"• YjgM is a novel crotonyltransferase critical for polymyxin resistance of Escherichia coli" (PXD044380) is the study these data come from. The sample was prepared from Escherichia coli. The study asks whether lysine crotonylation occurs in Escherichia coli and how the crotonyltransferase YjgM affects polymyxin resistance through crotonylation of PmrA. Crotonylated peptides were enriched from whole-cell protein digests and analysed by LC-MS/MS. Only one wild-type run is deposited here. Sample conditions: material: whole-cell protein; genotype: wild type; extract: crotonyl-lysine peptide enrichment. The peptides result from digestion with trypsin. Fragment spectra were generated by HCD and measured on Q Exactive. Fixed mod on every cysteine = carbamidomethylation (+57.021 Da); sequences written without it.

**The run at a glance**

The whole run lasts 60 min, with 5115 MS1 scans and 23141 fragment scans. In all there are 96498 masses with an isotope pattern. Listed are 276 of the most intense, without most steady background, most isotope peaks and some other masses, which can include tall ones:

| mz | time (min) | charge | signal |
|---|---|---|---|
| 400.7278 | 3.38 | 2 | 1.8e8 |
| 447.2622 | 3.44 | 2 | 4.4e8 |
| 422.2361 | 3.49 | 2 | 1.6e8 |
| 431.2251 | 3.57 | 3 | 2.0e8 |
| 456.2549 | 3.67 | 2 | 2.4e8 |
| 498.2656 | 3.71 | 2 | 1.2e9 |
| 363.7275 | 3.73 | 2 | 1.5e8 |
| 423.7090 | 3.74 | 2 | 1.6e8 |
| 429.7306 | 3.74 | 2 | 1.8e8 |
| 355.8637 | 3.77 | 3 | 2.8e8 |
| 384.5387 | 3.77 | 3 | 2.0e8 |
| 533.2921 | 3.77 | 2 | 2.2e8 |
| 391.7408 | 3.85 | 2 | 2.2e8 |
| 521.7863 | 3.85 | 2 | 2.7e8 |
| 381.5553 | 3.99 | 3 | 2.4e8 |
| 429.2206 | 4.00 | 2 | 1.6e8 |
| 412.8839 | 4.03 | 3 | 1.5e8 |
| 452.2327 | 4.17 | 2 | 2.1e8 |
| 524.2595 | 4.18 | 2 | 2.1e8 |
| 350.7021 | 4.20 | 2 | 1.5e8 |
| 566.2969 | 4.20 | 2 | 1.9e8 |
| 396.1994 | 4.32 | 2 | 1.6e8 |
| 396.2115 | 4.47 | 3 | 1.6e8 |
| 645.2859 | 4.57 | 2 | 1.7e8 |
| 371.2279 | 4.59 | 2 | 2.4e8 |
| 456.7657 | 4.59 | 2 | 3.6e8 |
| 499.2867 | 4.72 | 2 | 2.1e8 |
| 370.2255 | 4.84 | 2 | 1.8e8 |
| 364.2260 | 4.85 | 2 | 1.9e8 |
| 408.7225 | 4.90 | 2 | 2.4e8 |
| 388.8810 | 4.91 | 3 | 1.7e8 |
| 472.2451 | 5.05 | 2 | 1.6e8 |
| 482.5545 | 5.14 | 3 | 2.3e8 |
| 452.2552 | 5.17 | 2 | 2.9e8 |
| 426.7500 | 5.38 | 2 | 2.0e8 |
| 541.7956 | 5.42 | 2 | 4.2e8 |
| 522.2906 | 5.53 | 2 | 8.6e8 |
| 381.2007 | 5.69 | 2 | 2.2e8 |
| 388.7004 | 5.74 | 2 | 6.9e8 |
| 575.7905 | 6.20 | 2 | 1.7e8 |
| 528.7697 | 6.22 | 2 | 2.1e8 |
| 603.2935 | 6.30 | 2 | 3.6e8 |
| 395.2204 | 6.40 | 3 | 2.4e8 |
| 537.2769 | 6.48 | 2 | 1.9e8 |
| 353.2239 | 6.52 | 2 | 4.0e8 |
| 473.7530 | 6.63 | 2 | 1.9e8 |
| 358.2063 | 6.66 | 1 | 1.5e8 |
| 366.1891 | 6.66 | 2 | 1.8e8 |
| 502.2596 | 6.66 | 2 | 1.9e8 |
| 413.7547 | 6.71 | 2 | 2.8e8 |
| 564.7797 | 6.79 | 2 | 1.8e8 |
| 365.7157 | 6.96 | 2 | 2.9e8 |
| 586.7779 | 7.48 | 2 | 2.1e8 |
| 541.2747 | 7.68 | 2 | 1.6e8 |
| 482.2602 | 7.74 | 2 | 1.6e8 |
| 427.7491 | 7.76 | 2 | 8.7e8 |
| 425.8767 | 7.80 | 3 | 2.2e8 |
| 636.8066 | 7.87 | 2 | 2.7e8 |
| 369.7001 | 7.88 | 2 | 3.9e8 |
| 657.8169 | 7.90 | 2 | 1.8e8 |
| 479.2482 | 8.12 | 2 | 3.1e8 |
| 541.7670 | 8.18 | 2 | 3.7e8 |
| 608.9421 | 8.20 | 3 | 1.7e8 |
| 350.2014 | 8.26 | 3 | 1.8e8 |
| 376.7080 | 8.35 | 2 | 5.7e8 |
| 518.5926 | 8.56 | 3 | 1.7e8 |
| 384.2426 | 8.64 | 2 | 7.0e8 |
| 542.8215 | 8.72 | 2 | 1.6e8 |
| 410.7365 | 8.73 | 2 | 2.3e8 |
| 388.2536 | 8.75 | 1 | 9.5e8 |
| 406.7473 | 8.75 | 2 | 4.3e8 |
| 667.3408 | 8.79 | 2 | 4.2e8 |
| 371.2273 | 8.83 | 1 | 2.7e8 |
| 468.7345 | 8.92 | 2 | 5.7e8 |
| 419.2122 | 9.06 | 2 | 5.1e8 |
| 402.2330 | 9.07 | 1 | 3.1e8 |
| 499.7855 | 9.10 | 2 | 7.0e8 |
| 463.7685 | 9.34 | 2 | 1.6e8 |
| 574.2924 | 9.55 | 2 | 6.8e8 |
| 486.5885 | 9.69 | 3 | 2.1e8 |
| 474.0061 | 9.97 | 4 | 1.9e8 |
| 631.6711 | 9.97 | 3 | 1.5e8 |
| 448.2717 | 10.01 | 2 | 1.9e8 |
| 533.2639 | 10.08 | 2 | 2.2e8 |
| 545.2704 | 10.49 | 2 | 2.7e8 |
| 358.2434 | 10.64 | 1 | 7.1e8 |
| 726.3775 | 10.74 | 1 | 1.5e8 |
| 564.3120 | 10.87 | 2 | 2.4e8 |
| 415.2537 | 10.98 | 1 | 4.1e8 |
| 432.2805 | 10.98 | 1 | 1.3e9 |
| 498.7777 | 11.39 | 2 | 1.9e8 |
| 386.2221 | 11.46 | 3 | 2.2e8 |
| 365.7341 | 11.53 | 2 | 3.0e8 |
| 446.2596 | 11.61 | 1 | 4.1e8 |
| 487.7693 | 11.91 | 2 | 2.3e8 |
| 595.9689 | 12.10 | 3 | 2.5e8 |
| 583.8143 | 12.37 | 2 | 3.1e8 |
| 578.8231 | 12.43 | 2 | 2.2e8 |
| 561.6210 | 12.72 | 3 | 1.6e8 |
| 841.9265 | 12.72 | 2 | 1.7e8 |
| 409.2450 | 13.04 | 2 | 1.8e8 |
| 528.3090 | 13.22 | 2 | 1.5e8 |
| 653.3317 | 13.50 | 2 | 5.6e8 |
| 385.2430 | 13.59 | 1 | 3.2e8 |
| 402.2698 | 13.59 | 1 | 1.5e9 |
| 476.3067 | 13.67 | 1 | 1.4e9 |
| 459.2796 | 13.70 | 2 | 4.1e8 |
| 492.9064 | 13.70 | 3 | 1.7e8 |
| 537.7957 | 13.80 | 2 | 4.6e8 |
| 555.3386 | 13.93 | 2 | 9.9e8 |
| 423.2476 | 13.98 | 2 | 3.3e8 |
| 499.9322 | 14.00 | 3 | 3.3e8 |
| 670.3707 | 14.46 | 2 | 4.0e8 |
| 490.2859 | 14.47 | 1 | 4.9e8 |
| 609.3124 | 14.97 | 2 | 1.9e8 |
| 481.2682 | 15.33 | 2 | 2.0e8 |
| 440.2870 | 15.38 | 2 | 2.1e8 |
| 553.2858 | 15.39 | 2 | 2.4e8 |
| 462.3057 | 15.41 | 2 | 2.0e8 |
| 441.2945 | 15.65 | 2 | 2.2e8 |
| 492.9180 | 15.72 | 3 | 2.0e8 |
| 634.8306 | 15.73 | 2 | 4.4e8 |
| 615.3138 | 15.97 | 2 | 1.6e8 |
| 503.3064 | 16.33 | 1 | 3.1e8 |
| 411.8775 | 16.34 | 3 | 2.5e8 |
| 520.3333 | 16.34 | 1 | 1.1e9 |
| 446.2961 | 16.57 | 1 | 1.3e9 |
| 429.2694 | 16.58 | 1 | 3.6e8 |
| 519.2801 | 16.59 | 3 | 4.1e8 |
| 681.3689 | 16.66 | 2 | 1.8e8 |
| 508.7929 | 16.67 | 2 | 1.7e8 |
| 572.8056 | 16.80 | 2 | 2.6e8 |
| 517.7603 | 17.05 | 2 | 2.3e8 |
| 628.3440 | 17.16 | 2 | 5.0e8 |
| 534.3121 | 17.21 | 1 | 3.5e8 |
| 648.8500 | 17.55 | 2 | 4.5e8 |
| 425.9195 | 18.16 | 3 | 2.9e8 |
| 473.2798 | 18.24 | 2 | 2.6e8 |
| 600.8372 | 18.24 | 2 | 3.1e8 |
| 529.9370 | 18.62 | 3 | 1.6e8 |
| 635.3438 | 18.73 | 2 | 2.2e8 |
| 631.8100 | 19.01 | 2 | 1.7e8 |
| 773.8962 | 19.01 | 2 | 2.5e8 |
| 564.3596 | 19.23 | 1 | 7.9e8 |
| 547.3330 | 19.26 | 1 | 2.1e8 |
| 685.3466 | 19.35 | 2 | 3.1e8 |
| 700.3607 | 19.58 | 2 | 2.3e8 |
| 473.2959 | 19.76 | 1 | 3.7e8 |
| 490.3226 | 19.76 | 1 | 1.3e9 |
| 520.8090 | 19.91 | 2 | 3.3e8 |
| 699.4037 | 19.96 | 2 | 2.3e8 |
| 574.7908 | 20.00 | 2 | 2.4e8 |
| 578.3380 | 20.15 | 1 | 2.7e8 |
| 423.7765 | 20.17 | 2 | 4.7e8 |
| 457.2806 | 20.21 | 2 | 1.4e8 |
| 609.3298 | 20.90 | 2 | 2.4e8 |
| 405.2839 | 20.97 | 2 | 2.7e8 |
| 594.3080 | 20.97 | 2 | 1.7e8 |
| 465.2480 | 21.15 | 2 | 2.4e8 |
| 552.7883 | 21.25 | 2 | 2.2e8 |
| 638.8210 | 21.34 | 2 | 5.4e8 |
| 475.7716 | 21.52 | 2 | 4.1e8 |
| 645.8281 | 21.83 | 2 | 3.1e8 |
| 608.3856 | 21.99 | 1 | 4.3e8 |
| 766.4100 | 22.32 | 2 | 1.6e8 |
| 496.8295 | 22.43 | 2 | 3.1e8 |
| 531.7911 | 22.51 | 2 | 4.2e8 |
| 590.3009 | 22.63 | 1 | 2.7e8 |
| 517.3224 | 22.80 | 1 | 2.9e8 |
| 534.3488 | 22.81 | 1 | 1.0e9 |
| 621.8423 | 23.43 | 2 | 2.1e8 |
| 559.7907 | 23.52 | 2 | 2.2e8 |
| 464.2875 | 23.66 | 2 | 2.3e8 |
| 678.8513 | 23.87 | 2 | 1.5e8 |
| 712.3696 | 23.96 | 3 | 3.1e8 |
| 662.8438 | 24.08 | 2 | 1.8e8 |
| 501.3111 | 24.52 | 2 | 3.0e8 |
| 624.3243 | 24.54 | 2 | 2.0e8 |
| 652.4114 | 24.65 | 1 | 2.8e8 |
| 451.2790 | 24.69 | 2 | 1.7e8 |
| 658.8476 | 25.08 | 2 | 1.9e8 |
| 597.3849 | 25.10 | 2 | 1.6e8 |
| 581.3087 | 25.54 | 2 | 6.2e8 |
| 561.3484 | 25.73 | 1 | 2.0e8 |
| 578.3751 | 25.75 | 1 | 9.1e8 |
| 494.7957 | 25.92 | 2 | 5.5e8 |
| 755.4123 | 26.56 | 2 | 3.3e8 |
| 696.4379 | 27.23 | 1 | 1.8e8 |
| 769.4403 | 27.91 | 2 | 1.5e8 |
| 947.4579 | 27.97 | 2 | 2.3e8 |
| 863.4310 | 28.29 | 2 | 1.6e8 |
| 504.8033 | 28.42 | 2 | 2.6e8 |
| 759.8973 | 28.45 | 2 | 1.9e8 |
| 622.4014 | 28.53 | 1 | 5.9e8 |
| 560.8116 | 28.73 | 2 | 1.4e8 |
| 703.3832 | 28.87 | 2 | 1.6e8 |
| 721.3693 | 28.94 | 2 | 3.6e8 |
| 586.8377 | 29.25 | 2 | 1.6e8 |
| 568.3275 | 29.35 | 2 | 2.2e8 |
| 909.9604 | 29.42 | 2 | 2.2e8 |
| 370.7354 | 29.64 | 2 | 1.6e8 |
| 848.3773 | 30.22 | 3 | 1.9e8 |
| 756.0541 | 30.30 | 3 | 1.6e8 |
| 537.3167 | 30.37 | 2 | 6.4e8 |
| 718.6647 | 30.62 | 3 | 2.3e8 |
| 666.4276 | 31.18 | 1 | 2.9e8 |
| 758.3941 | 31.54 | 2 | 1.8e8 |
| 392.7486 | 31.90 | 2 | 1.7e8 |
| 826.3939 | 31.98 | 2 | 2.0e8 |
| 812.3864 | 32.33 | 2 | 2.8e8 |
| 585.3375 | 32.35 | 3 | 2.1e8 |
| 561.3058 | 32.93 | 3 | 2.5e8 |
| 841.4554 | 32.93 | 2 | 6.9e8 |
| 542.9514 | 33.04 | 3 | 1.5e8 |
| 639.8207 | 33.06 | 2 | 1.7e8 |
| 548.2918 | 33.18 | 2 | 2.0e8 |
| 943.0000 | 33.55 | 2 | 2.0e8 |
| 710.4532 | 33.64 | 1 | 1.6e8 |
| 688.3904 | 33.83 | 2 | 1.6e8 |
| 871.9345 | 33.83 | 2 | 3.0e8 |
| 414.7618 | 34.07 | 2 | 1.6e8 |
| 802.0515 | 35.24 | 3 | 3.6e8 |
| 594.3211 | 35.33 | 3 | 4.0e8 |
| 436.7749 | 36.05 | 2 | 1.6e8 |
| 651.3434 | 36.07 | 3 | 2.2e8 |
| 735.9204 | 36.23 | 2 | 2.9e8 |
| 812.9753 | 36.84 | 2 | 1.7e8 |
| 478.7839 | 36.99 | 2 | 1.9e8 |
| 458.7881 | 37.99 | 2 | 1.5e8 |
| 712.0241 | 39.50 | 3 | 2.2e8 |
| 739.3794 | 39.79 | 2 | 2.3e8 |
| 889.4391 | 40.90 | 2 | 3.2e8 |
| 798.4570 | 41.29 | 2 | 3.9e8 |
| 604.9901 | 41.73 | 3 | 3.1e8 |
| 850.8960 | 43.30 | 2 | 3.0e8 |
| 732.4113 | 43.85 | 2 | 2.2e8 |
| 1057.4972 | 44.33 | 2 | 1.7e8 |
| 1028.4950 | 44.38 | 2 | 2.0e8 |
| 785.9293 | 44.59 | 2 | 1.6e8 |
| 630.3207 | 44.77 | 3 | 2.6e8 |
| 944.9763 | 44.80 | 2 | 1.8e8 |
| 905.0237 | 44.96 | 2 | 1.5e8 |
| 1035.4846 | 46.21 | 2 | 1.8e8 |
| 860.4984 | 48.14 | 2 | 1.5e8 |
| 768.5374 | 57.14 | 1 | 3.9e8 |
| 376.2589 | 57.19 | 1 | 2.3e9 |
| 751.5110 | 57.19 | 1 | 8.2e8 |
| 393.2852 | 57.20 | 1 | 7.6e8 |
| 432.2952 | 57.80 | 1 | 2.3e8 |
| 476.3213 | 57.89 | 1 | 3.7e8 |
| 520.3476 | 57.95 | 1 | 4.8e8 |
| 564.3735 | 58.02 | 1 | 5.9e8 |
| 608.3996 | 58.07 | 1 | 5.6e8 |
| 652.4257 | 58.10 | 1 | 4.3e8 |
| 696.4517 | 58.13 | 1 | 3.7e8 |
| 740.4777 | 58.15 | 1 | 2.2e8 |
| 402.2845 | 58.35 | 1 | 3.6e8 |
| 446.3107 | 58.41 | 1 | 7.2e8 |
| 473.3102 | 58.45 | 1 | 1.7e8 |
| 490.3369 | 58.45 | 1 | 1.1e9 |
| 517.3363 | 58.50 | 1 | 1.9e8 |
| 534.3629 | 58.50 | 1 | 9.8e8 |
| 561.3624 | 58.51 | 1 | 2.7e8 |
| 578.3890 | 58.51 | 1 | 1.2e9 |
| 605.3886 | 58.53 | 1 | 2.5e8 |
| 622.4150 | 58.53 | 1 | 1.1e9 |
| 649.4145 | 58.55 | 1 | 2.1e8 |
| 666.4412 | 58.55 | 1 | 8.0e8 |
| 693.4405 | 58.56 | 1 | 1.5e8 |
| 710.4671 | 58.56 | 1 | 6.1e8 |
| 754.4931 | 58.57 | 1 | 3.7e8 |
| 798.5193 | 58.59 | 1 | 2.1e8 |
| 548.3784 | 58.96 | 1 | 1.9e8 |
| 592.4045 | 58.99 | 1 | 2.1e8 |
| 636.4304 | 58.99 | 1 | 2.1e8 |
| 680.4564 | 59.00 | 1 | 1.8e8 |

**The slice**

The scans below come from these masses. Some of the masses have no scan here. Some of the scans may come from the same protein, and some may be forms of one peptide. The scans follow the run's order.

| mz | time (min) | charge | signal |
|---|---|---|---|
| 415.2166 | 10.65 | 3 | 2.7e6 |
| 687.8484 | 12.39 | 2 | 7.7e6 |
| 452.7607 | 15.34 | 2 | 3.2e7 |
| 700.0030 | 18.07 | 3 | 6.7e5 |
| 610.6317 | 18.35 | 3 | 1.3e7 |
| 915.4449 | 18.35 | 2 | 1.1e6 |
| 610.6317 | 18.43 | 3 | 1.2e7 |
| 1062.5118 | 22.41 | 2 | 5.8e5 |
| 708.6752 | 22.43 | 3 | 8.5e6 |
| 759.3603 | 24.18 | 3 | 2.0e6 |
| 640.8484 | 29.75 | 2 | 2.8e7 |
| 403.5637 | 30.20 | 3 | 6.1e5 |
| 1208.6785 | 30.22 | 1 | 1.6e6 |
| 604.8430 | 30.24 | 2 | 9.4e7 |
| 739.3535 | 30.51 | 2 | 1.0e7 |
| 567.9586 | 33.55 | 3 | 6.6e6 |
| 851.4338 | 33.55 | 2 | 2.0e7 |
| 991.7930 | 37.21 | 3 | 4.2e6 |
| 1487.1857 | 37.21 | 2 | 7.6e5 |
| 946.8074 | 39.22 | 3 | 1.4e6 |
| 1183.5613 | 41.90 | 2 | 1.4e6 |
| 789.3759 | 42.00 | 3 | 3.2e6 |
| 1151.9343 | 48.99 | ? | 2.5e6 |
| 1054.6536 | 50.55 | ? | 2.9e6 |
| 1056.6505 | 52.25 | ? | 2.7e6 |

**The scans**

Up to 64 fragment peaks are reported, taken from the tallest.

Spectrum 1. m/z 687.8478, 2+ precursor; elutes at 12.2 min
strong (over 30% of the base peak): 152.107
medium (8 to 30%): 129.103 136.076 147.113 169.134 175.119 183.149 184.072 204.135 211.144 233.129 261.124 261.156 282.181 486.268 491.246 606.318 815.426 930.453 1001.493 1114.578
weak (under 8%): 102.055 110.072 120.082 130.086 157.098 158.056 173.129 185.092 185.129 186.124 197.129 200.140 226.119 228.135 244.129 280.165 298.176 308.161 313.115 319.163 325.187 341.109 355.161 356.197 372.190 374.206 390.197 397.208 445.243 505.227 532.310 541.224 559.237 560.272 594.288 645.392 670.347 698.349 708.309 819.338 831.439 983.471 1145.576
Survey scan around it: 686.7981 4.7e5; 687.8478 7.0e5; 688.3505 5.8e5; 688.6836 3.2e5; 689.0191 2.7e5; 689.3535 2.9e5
Suggested sequence: YPLADGAK(cr)TADGK
Conf.: confident
From: Valine--tRNA ligase (valS, Q8XCB3)
Fragment assignments: 147.11: y1, 204.14: y2, 319.16: y3, 390.20: y4, 491.25: y5, 815.43: y8, 930.45: y9, 1001.49: y10, 1114.58: y11, 606.32: y12^2, 261.12: b2, 374.21: b3, 445.24: b4, 560.27: b5, 129.10: y1-H2O, 130.09: y1-NH3, 186.12: y2-H2O, 372.19: y4-H2O, 670.35: y6-NH3, 983.47: y10-H2O, 356.20: b3-H2O, 233.13: a2, 282.18: internal PLA, 325.19: internal GAK(cr), 397.21: internal PLAD, 136.08: immonium Y

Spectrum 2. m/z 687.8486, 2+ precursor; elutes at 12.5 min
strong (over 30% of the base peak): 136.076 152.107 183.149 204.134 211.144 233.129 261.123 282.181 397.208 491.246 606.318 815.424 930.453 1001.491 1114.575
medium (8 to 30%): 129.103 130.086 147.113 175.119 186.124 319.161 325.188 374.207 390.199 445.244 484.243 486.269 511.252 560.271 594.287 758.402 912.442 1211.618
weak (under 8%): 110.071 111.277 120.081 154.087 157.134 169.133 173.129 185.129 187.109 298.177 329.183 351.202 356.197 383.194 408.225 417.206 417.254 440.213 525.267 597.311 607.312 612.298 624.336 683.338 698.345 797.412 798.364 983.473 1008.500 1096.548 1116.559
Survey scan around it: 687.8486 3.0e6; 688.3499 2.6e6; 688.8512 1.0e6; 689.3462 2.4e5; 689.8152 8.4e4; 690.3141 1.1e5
Same precursor as scan 1 and at about the same time. Recurring here: scan 1's y3, y4, y5, y8, y9, y10, y11 and y12^2.
Suggested sequence: YPLADGAK(cr)TADGK
Conf.: confident
From: Valine--tRNA ligase (valS, Q8XCB3)
Fragment assignments: 147.11: y1, 204.13: y2, 319.16: y3, 390.20: y4, 491.25: y5, 758.40: y7, 815.42: y8, 930.45: y9, 1001.49: y10, 1114.58: y11, 1211.62: y12, 606.32: y12^2, 261.12: b2, 374.21: b3, 445.24: b4, 560.27: b5, 129.10: y1-H2O, 130.09: y1-NH3, 186.12: y2-H2O, 187.11: y2-NH3, 797.41: y8-H2O, 912.44: y9-H2O, 983.47: y10-H2O, 597.31: y12-H2O^2, 356.20: b3-H2O, 484.24: b9-H2O^2, 233.13: a2, 157.13: internal LA-CO, 183.15: internal PL-CO, 185.13: internal LA, 211.14: internal PL, 282.18: internal PLA, 298.18: internal K(cr)T, 325.19: internal GAK(cr), 397.21: internal PLAD, 440.21: internal DGAK(cr), 525.27: internal PLADGA, 136.08: immonium Y

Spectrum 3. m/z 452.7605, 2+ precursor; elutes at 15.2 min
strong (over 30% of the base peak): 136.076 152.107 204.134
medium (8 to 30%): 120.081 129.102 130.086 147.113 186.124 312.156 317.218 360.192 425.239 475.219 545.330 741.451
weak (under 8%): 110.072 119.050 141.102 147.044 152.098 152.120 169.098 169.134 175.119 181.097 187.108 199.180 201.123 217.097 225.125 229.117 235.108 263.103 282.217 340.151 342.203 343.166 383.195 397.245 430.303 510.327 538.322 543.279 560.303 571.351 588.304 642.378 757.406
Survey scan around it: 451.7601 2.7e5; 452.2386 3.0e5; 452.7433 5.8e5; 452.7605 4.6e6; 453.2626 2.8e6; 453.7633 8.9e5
Suggested sequence: YK(cr)DLIGK
Conf.: likely
Close rivals: YK(cr)DILGK - unlikely
From: Valine--tRNA ligase (valS, Q8XCB3) (or a close relative)
Fragment assignments (first sequence): 147.11: y1, 204.13: y2, 317.22: y3, 430.30: y4, 545.33: y5, 741.45: y6, 360.19: b2, 475.22: b3, 588.30: b4, 129.10: y1-H2O, 130.09: y1-NH3, 186.12: y2-H2O, 187.11: y2-NH3, 343.17: b2-NH3, 201.12: internal DL-CO, 229.12: internal DL, 312.16: internal K(cr)D, 342.20: internal DLI, 425.24: internal K(cr)DL, 538.32: internal K(cr)DLI, 136.08: immonium Y

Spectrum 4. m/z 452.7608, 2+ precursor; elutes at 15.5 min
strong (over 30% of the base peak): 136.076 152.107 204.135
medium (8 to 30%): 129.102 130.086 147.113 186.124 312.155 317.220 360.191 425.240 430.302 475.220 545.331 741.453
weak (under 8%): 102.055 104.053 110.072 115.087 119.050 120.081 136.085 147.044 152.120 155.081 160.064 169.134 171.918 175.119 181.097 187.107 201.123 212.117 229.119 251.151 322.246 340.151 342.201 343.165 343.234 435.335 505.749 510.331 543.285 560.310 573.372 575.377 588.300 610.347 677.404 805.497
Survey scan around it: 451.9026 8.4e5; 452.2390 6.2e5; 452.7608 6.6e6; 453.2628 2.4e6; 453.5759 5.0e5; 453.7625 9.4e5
Suggested sequence: YK(cr)DLIGK
Conf.: likely
Close rivals: YK(cr)DILGK - unlikely
From: Valine--tRNA ligase (valS, Q8XCB3) (or a close relative)
Fragment assignments (first sequence): 147.11: y1, 204.14: y2, 317.22: y3, 430.30: y4, 545.33: y5, 741.45: y6, 360.19: b2, 475.22: b3, 588.30: b4, 129.10: y1-H2O, 130.09: y1-NH3, 186.12: y2-H2O, 187.11: y2-NH3, 343.17: b2-NH3, 560.31: a4, 201.12: internal DL-CO, 229.12: internal DL, 312.16: internal K(cr)D, 342.20: internal DLI, 425.24: internal K(cr)DL, 136.08: immonium Y

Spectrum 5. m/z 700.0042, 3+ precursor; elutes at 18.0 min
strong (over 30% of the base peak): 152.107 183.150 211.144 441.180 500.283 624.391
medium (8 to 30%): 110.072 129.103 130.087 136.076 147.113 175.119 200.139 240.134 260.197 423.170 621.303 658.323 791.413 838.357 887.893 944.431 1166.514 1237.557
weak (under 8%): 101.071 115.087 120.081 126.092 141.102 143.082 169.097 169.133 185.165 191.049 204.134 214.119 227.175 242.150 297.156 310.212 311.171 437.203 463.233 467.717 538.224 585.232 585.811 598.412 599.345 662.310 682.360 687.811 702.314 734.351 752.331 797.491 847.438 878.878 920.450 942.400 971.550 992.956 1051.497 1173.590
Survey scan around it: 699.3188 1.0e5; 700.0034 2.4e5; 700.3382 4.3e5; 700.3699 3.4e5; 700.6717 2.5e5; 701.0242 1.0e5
Suggested sequence: IPIVGDEHADMEK(ac)GTGCVK
Conf.: probable
From: Valine--tRNA ligase (valS, Q8XCB3)
Fragment assignments: 147.11: y1, 463.23: y4, 621.30: y6, 791.41: y7, 920.45: y8, 1051.50: y9, 1166.51: y10, 1237.56: y11, 687.81: y12^2, 752.33: y13^2, 838.36: y15^2, 887.89: y16^2, 944.43: y17^2, 992.96: y18^2, 662.31: y18^3, 211.14: b2, 129.10: y1-H2O, 130.09: y1-NH3, 878.88: y16-H2O^2, 183.15: a2, 310.21: internal PIV, 110.07: immonium H, 126.09: immonium K(ac)-NH3

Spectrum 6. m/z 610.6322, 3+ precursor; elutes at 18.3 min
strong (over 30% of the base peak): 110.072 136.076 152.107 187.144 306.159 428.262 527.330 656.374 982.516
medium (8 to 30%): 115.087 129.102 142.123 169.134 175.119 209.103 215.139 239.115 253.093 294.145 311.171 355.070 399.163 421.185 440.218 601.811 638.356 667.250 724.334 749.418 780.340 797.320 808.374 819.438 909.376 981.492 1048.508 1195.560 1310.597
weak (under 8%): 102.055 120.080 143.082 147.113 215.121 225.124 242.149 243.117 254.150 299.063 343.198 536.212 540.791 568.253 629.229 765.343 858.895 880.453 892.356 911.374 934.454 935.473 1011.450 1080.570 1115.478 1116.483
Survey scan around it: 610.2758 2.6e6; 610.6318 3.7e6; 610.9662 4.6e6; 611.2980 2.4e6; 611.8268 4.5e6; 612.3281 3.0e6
Suggested sequence: ITPAHDFNDYEVGK(cr)R
Conf.: confident
From: Valine--tRNA ligase (valS, Q8XCB3)
Fragment assignments: 175.12: y1, 428.26: y3, 527.33: y4, 656.37: y5, 819.44: y6, 934.45: y7, 1048.51: y8, 1195.56: y9, 1310.60: y10, 724.33: y11^2, 808.37: y13^2, 858.90: y14^2, 215.14: b2, 1011.45: b9, 638.36: y5-H2O, 187.14: a2, 209.10: internal AH, 253.09: internal HD, 254.15: internal GK(cr), 421.19: internal PAHD, 568.25: internal PAHDF, 102.06: immonium E, 110.07: immonium H, 120.08: immonium F, 136.08: immonium Y

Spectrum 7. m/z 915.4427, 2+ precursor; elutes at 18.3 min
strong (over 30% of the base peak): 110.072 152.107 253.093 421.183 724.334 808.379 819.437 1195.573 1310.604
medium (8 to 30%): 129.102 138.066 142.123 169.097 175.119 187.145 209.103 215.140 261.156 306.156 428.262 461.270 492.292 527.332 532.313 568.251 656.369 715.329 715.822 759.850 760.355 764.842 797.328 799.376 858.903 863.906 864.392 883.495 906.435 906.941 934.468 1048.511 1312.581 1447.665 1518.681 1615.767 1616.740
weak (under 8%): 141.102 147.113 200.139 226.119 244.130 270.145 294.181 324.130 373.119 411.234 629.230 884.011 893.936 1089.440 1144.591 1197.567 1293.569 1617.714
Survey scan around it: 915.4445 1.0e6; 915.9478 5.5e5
Same neutral mass as scan 6, in a different charge state and at about the same time. The peaks in common include scan 6's y6, y7, y8, y9, y10, y11^2, y13^2 and y14^2.
Suggested sequence: ITPAHDFNDYEVGK(cr)R
Conf.: confident
From: Valine--tRNA ligase (valS, Q8XCB3)
Fragment assignments: 175.12: y1, 428.26: y3, 527.33: y4, 656.37: y5, 819.44: y6, 934.47: y7, 1048.51: y8, 1195.57: y9, 1310.60: y10, 1447.67: y11, 724.33: y11^2, 1518.68: y12, 759.85: y12^2, 1615.77: y13, 808.38: y13^2, 858.90: y14^2, 215.14: b2, 411.23: y3-NH3, 1293.57: y10-NH3, 715.33: y11-H2O^2, 715.82: y11-NH3^2, 799.38: y13-H2O^2, 294.18: b3-H2O, 187.15: a2, 906.44: precursor-H2O^2, 906.94: precursor-NH3^2, 141.10: internal PA-CO, 169.10: internal PA, 209.10: internal AH, 253.09: internal HD, 270.15: internal TPA, 306.16: internal PAH, 324.13: internal AHD, 421.18: internal PAHD, 568.25: internal PAHDF, 110.07: immonium H, 760.36: y12^2 M+1

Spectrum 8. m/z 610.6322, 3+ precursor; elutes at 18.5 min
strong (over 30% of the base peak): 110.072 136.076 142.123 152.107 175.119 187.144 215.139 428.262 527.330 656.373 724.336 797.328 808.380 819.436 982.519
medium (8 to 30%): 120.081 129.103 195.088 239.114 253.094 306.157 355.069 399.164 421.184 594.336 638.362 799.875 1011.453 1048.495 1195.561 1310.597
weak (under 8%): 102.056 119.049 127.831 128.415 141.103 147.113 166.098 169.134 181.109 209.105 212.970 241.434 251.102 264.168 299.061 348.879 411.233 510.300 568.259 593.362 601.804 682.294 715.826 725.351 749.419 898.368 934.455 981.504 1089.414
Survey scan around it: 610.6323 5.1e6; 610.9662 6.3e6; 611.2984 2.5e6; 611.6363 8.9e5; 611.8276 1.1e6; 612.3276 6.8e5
The same precursor as scan 6 and at about the same time. The peaks in common include scan 6's y4, y5, y6, y7, y8, y10, y11^2 and y13^2.
Suggested sequence: ITPAHDFNDYEVGK(cr)R
Conf.: confident
From: Valine--tRNA ligase (valS, Q8XCB3)
Fragment assignments: 175.12: y1, 428.26: y3, 527.33: y4, 264.17: y4^2, 656.37: y5, 819.44: y6, 934.46: y7, 1048.50: y8, 1310.60: y10, 724.34: y11^2, 808.38: y13^2, 215.14: b2, 1011.45: b9, 411.23: y3-NH3, 510.30: y4-NH3, 638.36: y5-H2O, 715.83: y11-NH3^2, 187.14: a2, 181.11: internal AH-CO, 209.11: internal AH, 253.09: internal HD, 306.16: internal PAH, 421.18: internal PAHD, 682.29: internal PAHDFN, 102.06: immonium E, 110.07: immonium H, 120.08: immonium F, 136.08: immonium Y

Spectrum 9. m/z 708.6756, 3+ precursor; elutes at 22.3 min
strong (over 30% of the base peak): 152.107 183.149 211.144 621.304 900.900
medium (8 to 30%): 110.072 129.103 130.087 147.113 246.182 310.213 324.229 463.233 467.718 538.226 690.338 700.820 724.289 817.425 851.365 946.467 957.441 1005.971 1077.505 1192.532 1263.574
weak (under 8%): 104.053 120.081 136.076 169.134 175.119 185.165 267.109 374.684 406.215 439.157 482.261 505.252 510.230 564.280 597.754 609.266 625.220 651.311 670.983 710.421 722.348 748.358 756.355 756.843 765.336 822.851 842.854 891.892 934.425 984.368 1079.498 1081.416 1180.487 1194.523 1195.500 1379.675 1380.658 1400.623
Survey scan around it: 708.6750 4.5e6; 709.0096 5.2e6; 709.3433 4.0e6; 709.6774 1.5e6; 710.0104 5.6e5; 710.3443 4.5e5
Compared with scan 5, this peptide measures about 26.01 Da heavier. The peaks in common include that scan's b2, y1, y4 and y6. Shifted by that mass: that scan's y7 to 817.43, y8 to 946.47, y9 to 1077.51, y10 to 1192.53, y11 to 1263.57.
Suggested sequence: IPIVGDEHADMEK(cr)GTGCVK
Conf.: confident
From: Valine--tRNA ligase (valS, Q8XCB3)
Fragment assignments: 147.11: y1, 246.18: y2, 406.22: y3, 463.23: y4, 564.28: y5, 621.30: y6, 817.43: y7, 946.47: y8, 1077.51: y9, 1192.53: y10, 1263.57: y11, 1400.62: y12, 700.82: y12^2, 765.34: y13^2, 822.85: y14^2, 851.37: y15^2, 900.90: y16^2, 957.44: y17^2, 1005.97: y18^2, 670.98: y18^3, 211.14: b2, 324.23: b3, 129.10: y1-H2O, 130.09: y1-NH3, 842.85: y15-NH3^2, 891.89: y16-H2O^2, 183.15: a2, 267.11: internal EH, 310.21: internal PIV, 439.16: internal GDEH, 482.26: internal PIVGD, 104.05: immonium M, 110.07: immonium H

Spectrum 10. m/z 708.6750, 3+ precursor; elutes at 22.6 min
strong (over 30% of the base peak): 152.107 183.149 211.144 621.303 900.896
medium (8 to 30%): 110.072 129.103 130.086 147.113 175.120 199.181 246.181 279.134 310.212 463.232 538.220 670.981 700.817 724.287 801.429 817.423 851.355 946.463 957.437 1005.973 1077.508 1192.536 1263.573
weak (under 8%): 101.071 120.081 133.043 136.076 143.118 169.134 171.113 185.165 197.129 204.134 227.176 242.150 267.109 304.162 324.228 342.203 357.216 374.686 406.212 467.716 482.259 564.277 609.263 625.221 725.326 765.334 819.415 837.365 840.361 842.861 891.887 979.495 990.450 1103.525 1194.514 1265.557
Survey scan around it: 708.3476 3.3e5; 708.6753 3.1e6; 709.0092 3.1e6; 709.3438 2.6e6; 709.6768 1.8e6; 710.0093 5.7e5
Same precursor as scan 9 and at about the same time. The peaks in common include scan 9's y11, y12^2, y13^2, y15^2, y16^2, y17^2, y18^2 and y18^3.
Suggested sequence: IPIVGDEHADMEK(cr)GTGCVK
Conf.: confident
From: Valine--tRNA ligase (valS, Q8XCB3)
Fragment assignments: 147.11: y1, 246.18: y2, 406.21: y3, 463.23: y4, 564.28: y5, 621.30: y6, 817.42: y7, 946.46: y8, 1077.51: y9, 1192.54: y10, 1263.57: y11, 700.82: y12^2, 765.33: y13^2, 851.36: y15^2, 900.90: y16^2, 957.44: y17^2, 1005.97: y18^2, 670.98: y18^3, 211.14: b2, 324.23: b3, 129.10: y1-H2O, 130.09: y1-NH3, 842.86: y15-NH3^2, 891.89: y16-H2O^2, 183.15: a2, 267.11: internal EH, 310.21: internal PIV, 482.26: internal PIVGD, 110.07: immonium H, 133.04: immonium C(cam)

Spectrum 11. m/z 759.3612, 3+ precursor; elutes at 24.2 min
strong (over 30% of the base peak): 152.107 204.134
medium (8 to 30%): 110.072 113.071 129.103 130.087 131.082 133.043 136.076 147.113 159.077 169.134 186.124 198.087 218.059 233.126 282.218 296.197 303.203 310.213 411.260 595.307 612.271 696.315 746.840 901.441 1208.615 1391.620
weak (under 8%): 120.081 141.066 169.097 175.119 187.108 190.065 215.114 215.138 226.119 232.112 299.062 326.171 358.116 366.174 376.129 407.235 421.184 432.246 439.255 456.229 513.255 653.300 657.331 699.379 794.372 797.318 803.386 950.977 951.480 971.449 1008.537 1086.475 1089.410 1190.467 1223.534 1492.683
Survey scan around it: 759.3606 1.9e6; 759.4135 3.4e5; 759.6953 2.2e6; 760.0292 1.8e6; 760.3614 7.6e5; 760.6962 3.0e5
Suggested sequence: GTGCVK(cr)ITPAHDFNDYEVGK
Conf.: confident
From: Valine--tRNA ligase (valS, Q8XCB3)
Fragment assignments: 147.11: y1, 204.13: y2, 303.20: y3, 152.11: y3^2, 432.25: y4, 595.31: y5, 971.45: y8, 1086.48: y9, 1223.53: y10, 612.27: y10^2, 1391.62: y12, 696.32: y12^2, 1492.68: y13, 746.84: y13^2, 803.39: y14^2, 901.44: y15^2, 950.98: y16^2, 159.08: b2, 376.13: b4, 129.10: y1-H2O, 130.09: y1-NH3, 186.12: y2-H2O, 187.11: y2-NH3, 794.37: y14-H2O^2, 141.07: b2-H2O, 198.09: b3-H2O, 358.12: b4-H2O, 131.08: a2, 169.10: internal PA, 190.07: internal GC-CO, 215.14: internal IT, 218.06: internal GC, 282.22: internal K(cr)I-CO, 296.20: internal VK(cr), 310.21: internal K(cr)I, 411.26: internal K(cr)IT, 421.18: internal PAHD, 456.23: internal CVK(cr), 110.07: immonium H, 120.08: immonium F, 133.04: immonium C(cam), 136.08: immonium Y, 951.48: y16^2 M+1

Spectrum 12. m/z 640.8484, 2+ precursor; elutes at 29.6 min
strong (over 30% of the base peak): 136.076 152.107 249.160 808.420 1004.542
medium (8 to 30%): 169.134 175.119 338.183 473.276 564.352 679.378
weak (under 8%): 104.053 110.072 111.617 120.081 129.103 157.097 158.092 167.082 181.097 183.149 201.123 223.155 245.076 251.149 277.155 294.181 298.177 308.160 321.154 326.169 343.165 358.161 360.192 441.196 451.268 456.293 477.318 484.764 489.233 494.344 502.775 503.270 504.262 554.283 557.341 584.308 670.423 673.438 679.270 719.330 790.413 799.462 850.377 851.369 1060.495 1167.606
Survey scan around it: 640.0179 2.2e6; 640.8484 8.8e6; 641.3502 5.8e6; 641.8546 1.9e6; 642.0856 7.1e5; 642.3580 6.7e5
Suggested sequence: LYK(cr)EDLIYR
Conf.: confident
From: Valine--tRNA ligase (valS, Q8XCB3)
Fragment assignments: 175.12: y1, 338.18: y2, 451.27: y3, 564.35: y4, 679.38: y5, 808.42: y6, 1004.54: y7, 502.78: y7^2, 1167.61: y8, 584.31: y8^2, 277.16: b2, 473.28: b3, 158.09: y1-NH3, 321.15: y2-NH3, 790.41: y6-H2O, 249.16: a2, 245.08: internal ED, 298.18: internal K(cr)E-CO, 308.16: internal K(cr)E-H2O, 326.17: internal K(cr)E, 358.16: internal EDL, 360.19: internal YK(cr), 441.20: internal K(cr)ED, 489.23: internal YK(cr)E, 554.28: internal K(cr)EDL, 136.08: immonium Y

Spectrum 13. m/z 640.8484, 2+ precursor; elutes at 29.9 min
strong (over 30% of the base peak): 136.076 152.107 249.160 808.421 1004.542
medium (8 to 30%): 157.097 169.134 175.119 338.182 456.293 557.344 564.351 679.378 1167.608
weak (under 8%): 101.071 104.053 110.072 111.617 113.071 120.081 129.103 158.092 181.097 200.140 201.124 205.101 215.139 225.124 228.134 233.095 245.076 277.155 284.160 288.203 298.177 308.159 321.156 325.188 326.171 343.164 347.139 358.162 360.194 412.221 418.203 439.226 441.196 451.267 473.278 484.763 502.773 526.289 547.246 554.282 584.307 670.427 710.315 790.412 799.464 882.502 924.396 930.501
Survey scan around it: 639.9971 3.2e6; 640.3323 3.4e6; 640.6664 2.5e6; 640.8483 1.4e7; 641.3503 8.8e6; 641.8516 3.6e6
Same precursor as scan 12 and at about the same time. The peaks in common include that scan's y3, y4, y5, y6, y7, y7^2, y8 and y8^2.
Suggested sequence: LYK(cr)EDLIYR
Conf.: confident
From: Valine--tRNA ligase (valS, Q8XCB3)
Fragment assignments: 175.12: y1, 338.18: y2, 451.27: y3, 564.35: y4, 679.38: y5, 808.42: y6, 1004.54: y7, 502.77: y7^2, 1167.61: y8, 584.31: y8^2, 277.16: b2, 473.28: b3, 158.09: y1-NH3, 321.16: y2-NH3, 790.41: y6-H2O, 249.16: a2, 245.08: internal ED, 298.18: internal K(cr)E-CO, 308.16: internal K(cr)E-H2O, 326.17: internal K(cr)E, 358.16: internal EDL, 360.19: internal YK(cr), 441.20: internal K(cr)ED, 554.28: internal K(cr)EDL, 136.08: immonium Y

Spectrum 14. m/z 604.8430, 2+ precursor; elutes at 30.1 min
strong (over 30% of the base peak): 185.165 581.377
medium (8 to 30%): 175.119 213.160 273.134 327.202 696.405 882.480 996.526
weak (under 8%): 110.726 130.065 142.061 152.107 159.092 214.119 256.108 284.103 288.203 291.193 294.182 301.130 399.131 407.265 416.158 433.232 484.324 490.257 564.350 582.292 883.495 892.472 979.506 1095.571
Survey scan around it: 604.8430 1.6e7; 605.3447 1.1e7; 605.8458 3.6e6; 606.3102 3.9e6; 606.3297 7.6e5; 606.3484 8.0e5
Suggested sequence: LVNWDPK(cr)LR
Conf.: confident
From: Valine--tRNA ligase (valS, Q8XCB3)
Fragment assignments: 175.12: y1, 288.20: y2, 484.32: y3, 581.38: y4, 291.19: y4^2, 696.41: y5, 882.48: y6, 996.53: y7, 213.16: b2, 327.20: b3, 564.35: y4-NH3, 433.23: y6-NH3^2, 979.51: y7-NH3, 490.26: y7-NH3^2, 185.17: a2, 214.12: internal VN, 273.13: internal NW-CO, 294.18: internal PK(cr), 301.13: internal NW, 407.27: internal PK(cr)L, 416.16: internal NWD, 159.09: immonium W

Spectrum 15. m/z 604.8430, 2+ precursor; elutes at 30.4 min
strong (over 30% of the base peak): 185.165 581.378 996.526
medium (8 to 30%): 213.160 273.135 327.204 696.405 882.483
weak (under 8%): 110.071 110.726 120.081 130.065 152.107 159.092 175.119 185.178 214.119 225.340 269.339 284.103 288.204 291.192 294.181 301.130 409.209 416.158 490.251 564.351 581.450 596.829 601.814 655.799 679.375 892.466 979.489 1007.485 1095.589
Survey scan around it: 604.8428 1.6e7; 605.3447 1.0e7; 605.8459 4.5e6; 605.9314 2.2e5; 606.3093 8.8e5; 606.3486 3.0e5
Same precursor as scan 14 and at about the same time. Shared peaks include that scan's b3, y1, y2, y4, y4^2, y5, y6 and y7.
Suggested sequence: LVNWDPK(cr)LR
Conf.: confident
From: Valine--tRNA ligase (valS, Q8XCB3)
Fragment assignments: 175.12: y1, 288.20: y2, 581.38: y4, 291.19: y4^2, 696.41: y5, 882.48: y6, 996.53: y7, 1095.59: y8, 213.16: b2, 327.20: b3, 564.35: y4-NH3, 679.38: y5-NH3, 490.25: y7-NH3^2, 185.17: a2, 214.12: internal VN, 273.14: internal NW-CO, 294.18: internal PK(cr), 301.13: internal NW, 409.21: internal DPK(cr), 416.16: internal NWD, 159.09: immonium W

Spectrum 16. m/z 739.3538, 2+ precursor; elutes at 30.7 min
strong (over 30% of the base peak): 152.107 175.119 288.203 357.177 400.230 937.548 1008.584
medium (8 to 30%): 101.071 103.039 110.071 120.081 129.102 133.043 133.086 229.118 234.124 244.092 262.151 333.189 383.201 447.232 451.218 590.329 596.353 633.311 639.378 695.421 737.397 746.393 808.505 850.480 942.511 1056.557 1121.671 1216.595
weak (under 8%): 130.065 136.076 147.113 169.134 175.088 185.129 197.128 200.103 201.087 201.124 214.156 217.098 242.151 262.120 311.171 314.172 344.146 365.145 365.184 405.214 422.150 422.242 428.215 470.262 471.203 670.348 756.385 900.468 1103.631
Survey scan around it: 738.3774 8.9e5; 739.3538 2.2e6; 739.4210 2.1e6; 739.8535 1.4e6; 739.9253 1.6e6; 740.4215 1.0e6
Suggested sequence: NFCNK(cr)LWNASR
Conf.: confident
From: Valine--tRNA ligase (valS, Q8XCB3)
Fragment assignments: 175.12: y1, 262.15: y2, 333.19: y3, 447.23: y4, 633.31: y5, 746.39: y6, 942.51: y7, 1056.56: y8, 1216.60: y9, 262.12: b2, 422.15: b3, 365.18: y6-NH3^2, 234.12: a2, 471.20: internal CNK(cr), 120.08: immonium F, 133.04: immonium C(cam)

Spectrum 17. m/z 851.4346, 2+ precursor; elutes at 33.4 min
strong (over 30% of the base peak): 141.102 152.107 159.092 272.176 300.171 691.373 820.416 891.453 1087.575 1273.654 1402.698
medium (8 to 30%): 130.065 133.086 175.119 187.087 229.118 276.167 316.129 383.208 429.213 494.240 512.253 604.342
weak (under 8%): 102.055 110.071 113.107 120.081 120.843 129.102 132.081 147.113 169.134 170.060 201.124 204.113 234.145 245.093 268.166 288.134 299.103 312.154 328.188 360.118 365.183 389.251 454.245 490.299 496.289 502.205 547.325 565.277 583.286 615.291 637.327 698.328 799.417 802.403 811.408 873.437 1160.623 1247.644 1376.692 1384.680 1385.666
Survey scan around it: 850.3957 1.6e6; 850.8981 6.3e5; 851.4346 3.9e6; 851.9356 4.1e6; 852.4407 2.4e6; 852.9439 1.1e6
Suggested sequence: IWEWK(cr)AESGGTITR
Conf.: confident
From: Valine--tRNA ligase (valS, Q8XCB3)
Fragment assignments: 175.12: y1, 276.17: y2, 389.25: y3, 490.30: y4, 547.33: y5, 604.34: y6, 691.37: y7, 820.42: y8, 891.45: y9, 1087.58: y10, 1273.65: y11, 637.33: y11^2, 1402.70: y12, 300.17: b2, 429.21: b3, 615.29: b4, 811.41: b5, 802.40: y8-H2O, 873.44: y9-H2O, 1384.68: y12-H2O, 1385.67: y12-NH3, 272.18: a2, 268.17: internal K(cr)A, 288.13: internal WE-CO, 316.13: internal WE, 383.21: internal WK(cr), 454.25: internal WK(cr)A, 494.24: internal EWK(cr)-H2O, 502.21: internal WEW, 512.25: internal EWK(cr), 583.29: internal EWK(cr)A, 698.33: internal WEWK(cr), 102.06: immonium E, 159.09: immonium W

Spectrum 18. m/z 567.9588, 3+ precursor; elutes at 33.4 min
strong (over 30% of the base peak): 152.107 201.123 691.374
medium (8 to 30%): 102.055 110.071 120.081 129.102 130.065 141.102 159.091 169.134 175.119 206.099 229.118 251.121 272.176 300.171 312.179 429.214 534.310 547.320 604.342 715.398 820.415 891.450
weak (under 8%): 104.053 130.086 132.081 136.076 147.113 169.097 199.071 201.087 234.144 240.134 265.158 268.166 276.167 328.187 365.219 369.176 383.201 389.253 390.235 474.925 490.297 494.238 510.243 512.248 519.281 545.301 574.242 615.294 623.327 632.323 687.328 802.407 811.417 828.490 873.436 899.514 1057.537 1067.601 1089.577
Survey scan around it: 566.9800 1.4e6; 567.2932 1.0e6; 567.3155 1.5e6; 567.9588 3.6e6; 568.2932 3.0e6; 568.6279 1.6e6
The same neutral mass as scan 17, at another charge and at about the same time. The peaks in common include that scan's y2, y3, y4, y5, y6, y7, y8 and y9.
Suggested sequence: IWEWK(cr)AESGGTITR
Conf.: confident
From: Valine--tRNA ligase (valS, Q8XCB3)
Fragment assignments: 175.12: y1, 276.17: y2, 389.25: y3, 490.30: y4, 547.32: y5, 604.34: y6, 691.37: y7, 820.42: y8, 891.45: y9, 300.17: b2, 429.21: b3, 615.29: b4, 811.42: b5, 265.16: y5-H2O^2, 802.41: y8-H2O, 873.44: y9-H2O, 272.18: a2, 494.24: internal EWK(cr)-H2O, 512.25: internal EWK(cr), 102.06: immonium E, 159.09: immonium W

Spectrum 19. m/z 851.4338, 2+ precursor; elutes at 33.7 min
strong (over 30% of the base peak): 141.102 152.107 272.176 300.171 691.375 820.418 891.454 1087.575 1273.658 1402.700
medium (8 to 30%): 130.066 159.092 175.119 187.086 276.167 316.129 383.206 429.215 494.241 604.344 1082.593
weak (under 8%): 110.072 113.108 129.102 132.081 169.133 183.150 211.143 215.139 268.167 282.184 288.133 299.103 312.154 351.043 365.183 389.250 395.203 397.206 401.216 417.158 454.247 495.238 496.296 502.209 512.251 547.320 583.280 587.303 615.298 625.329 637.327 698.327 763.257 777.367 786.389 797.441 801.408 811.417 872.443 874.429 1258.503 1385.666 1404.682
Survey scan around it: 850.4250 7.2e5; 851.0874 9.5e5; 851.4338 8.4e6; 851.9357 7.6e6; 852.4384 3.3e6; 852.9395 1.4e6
The same neutral mass as scan 18, at another charge and at about the same time. Recurring here: that scan's y1, y2, y3, y5, y6, y7, y8 and y9.
Suggested sequence: IWEWK(cr)AESGGTITR
Conf.: confident
From: Valine--tRNA ligase (valS, Q8XCB3)
Fragment assignments: 175.12: y1, 276.17: y2, 389.25: y3, 547.32: y5, 604.34: y6, 691.38: y7, 820.42: y8, 891.45: y9, 1087.58: y10, 1273.66: y11, 637.33: y11^2, 1402.70: y12, 300.17: b2, 429.22: b3, 615.30: b4, 811.42: b5, 874.43: y9-NH3, 1385.67: y12-NH3, 786.39: y13-NH3^2, 272.18: a2, 401.22: a3, 587.30: a4, 215.14: internal TI, 268.17: internal K(cr)A, 288.13: internal WE-CO, 316.13: internal WE, 383.21: internal WK(cr), 397.21: internal K(cr)AE, 454.25: internal WK(cr)A, 494.24: internal EWK(cr)-H2O, 502.21: internal WEW, 512.25: internal EWK(cr), 698.33: internal WEWK(cr), 159.09: immonium W

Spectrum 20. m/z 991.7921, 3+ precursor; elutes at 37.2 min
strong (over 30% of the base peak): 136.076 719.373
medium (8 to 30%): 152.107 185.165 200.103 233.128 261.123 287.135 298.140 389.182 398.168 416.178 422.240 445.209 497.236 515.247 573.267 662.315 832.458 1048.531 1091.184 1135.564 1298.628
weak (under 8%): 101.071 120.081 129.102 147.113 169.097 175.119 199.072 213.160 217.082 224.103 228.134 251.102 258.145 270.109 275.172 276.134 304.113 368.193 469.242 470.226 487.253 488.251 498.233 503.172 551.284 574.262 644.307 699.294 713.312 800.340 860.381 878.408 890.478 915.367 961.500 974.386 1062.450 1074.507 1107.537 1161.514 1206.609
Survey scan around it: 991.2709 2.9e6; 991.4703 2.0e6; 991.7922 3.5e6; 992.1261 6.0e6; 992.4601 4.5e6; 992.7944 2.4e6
Suggested sequence: ESAQVFDTK(cr)GNESDVYSSEIPAEFQK
Conf.: confident
From: Valine--tRNA ligase (valS, Q8XCB3)
Fragment assignments: 147.11: y1, 275.17: y2, 422.24: y3, 551.28: y4, 719.37: y6, 832.46: y7, 961.50: y8, 1048.53: y9, 1135.56: y10, 1298.63: y11, 217.08: b2, 416.18: b4, 515.25: b5, 662.32: b6, 1074.51: b9, 129.10: y1-H2O, 258.15: y2-NH3, 199.07: b2-H2O, 270.11: b3-H2O, 398.17: b4-H2O, 497.24: b5-H2O, 644.31: b6-H2O, 860.38: b8-H2O, 1062.45: b19-H2O^2, 487.25: a5, 169.10: internal PA, 200.10: internal AQ, 228.13: internal QV, 251.10: internal YS, 276.13: internal FQ, 287.14: internal SAQ, 298.14: internal PAE, 304.11: internal SSE, 368.19: internal K(cr)GN, 445.21: internal PAEF, 469.24: internal TK(cr)GN, 470.23: internal DTK(cr)G, 573.27: internal PAEFQ, 101.07: immonium Q, 120.08: immonium F, 136.08: immonium Y

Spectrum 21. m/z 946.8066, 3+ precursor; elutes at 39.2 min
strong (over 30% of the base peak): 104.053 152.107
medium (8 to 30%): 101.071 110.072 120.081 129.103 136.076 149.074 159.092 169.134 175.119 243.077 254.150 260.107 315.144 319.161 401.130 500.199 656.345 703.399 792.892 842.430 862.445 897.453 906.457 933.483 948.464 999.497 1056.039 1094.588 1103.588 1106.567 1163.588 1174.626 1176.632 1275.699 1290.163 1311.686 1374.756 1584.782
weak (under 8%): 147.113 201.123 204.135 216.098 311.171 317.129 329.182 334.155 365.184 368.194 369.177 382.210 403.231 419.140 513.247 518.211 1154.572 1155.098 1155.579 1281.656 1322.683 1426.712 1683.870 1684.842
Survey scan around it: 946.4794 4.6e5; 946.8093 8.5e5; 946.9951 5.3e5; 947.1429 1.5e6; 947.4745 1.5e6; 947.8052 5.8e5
Suggested sequence: MQGK(cr)NTLWQVGTDHAGIATQMVVER
Conf.: confident
From: Valine--tRNA ligase (valS, Q8XCB3)
Fragment assignments: 175.12: y1, 403.23: y3, 862.45: y7, 933.48: y8, 1103.59: y10, 1174.63: y11, 1311.69: y12, 656.35: y12^2, 1426.71: y13, 1584.78: y15, 792.89: y15^2, 842.43: y16^2, 906.46: y17^2, 999.50: y18^2, 1056.04: y19^2, 1106.57: y20^2, 1163.59: y21^2, 1290.16: y23^2, 260.11: b2, 317.13: b3, 513.25: b4, 897.45: y17-H2O^2, 1154.57: y21-H2O^2, 243.08: b2-NH3, 216.10: internal NT, 254.15: internal GK(cr), 311.17: internal K(cr)N, 315.14: internal WQ, 329.18: internal NTL, 368.19: internal GK(cr)N, 382.21: internal QGK(cr), 101.07: immonium Q, 104.05: immonium M, 110.07: immonium H, 159.09: immonium W

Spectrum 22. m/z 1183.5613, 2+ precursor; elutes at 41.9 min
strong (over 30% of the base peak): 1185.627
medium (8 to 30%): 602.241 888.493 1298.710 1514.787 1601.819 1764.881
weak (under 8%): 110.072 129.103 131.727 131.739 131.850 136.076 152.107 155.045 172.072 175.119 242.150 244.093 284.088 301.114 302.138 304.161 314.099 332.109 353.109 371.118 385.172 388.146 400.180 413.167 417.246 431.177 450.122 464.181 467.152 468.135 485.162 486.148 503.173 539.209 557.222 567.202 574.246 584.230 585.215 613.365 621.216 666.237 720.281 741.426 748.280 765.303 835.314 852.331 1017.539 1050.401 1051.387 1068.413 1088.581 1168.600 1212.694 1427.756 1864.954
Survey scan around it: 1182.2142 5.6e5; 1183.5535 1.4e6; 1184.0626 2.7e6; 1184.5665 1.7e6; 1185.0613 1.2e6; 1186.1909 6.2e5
Suggested sequence: GNESDVYSSEIPAEFQK(cr)LER
Conf.: confident
From: Valine--tRNA ligase (valS, Q8XCB3)
Fragment assignments: 175.12: y1, 304.16: y2, 417.25: y3, 613.37: y4, 741.43: y5, 888.49: y6, 1017.54: y7, 1088.58: y8, 1185.63: y9, 1298.71: y10, 1427.76: y11, 1514.79: y12, 1601.82: y13, 1764.88: y14, 172.07: b2, 301.11: b3, 388.15: b4, 503.17: b5, 602.24: b6, 765.30: b7, 852.33: b8, 1068.41: b10, 1168.60: y9-NH3, 155.05: b2-NH3, 284.09: b3-NH3, 371.12: b4-NH3, 485.16: b5-H2O, 486.15: b5-NH3, 584.23: b6-H2O, 585.22: b6-NH3, 748.28: b7-NH3, 835.31: b8-NH3, 1050.40: b10-H2O, 1051.39: b10-NH3, 574.25: a6, 244.09: internal NE, 314.10: internal ESD-H2O, 332.11: internal ESD, 431.18: internal ESDV, 136.08: immonium Y

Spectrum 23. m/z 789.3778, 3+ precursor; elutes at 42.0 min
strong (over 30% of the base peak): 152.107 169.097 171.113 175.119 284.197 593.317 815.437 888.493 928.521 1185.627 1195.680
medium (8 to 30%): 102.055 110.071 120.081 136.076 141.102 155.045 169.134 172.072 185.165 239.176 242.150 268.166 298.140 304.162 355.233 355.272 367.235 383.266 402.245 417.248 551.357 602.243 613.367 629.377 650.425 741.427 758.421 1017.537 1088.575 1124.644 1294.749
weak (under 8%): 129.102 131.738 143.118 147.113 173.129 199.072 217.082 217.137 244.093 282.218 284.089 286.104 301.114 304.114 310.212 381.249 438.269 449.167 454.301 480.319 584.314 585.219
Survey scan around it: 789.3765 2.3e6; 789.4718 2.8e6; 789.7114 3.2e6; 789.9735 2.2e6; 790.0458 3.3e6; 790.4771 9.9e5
Same neutral mass as scan 22, at another charge and at about the same time. Recurring here: that scan's y2, y3, y4, y5, y6, y7, y8 and y9.
Suggested sequence: GNESDVYSSEIPAEFQK(cr)LER
Conf.: confident
From: Valine--tRNA ligase (valS, Q8XCB3)
Fragment assignments: 175.12: y1, 304.16: y2, 417.25: y3, 613.37: y4, 741.43: y5, 888.49: y6, 1017.54: y7, 1088.58: y8, 1185.63: y9, 593.32: y9^2, 172.07: b2, 301.11: b3, 602.24: b6, 584.31: y9-H2O^2, 155.05: b2-NH3, 284.09: b3-NH3, 585.22: b6-NH3, 286.10: internal SSE-H2O, 298.14: internal PAE, 304.11: internal SSE, 438.27: internal QK(cr)L, 102.06: immonium E, 120.08: immonium F, 136.08: immonium Y

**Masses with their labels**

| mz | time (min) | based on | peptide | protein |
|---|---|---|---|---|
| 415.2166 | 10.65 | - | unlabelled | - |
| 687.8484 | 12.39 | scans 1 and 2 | YPLADGAK(cr)TADGK | valS |
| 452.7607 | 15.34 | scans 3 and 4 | YK(cr)DLIGK (I or L uncertain) | valS (or a close relative) |
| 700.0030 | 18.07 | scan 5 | IPIVGDEHADMEK(ac)GTGCVK | valS |
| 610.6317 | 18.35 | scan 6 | ITPAHDFNDYEVGK(cr)R | valS |
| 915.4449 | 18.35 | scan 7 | ITPAHDFNDYEVGK(cr)R | valS |
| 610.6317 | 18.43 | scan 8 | ITPAHDFNDYEVGK(cr)R | valS |
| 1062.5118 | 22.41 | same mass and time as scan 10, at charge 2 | IPIVGDEHADMEK(cr)GTGCVK | valS |
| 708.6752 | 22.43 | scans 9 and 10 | IPIVGDEHADMEK(cr)GTGCVK | valS |
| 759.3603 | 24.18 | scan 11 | GTGCVK(cr)ITPAHDFNDYEVGK | valS |
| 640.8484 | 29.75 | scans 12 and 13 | LYK(cr)EDLIYR | valS |
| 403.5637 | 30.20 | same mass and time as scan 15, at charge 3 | LVNWDPK(cr)LR | valS |
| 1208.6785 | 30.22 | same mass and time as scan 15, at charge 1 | LVNWDPK(cr)LR | valS |
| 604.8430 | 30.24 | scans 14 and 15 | LVNWDPK(cr)LR | valS |
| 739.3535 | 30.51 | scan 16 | NFCNK(cr)LWNASR | valS |
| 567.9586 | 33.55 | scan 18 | IWEWK(cr)AESGGTITR | valS |
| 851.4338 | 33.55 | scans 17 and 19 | IWEWK(cr)AESGGTITR | valS |
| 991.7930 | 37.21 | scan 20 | ESAQVFDTK(cr)GNESDVYSSEIPAEFQK | valS |
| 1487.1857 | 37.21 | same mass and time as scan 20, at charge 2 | ESAQVFDTK(cr)GNESDVYSSEIPAEFQK | valS |
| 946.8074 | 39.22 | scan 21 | MQGK(cr)NTLWQVGTDHAGIATQMVVER | valS |
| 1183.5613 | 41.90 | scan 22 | GNESDVYSSEIPAEFQK(cr)LER | valS |
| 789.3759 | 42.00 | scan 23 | GNESDVYSSEIPAEFQK(cr)LER | valS |
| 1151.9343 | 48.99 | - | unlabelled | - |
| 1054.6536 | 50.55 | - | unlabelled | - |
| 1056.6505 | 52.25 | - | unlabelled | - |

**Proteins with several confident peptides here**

- Scans 1, 2, 3, 4, 5, 6, 7, 8, 9, 10, 11, 12, 13, 14, 15, 16, 17, 18, 19, 20, 21, 22 and 23: 12 peptides of Valine--tRNA ligase (valS, Q8XCB3). These scans cover residues 68-92, 114-127, 160-168, 172-180, 202-214, 242-248, 259-292, 309-337 and 640-650 of its 951 residues. 1 of the peptides could also come from a close relative.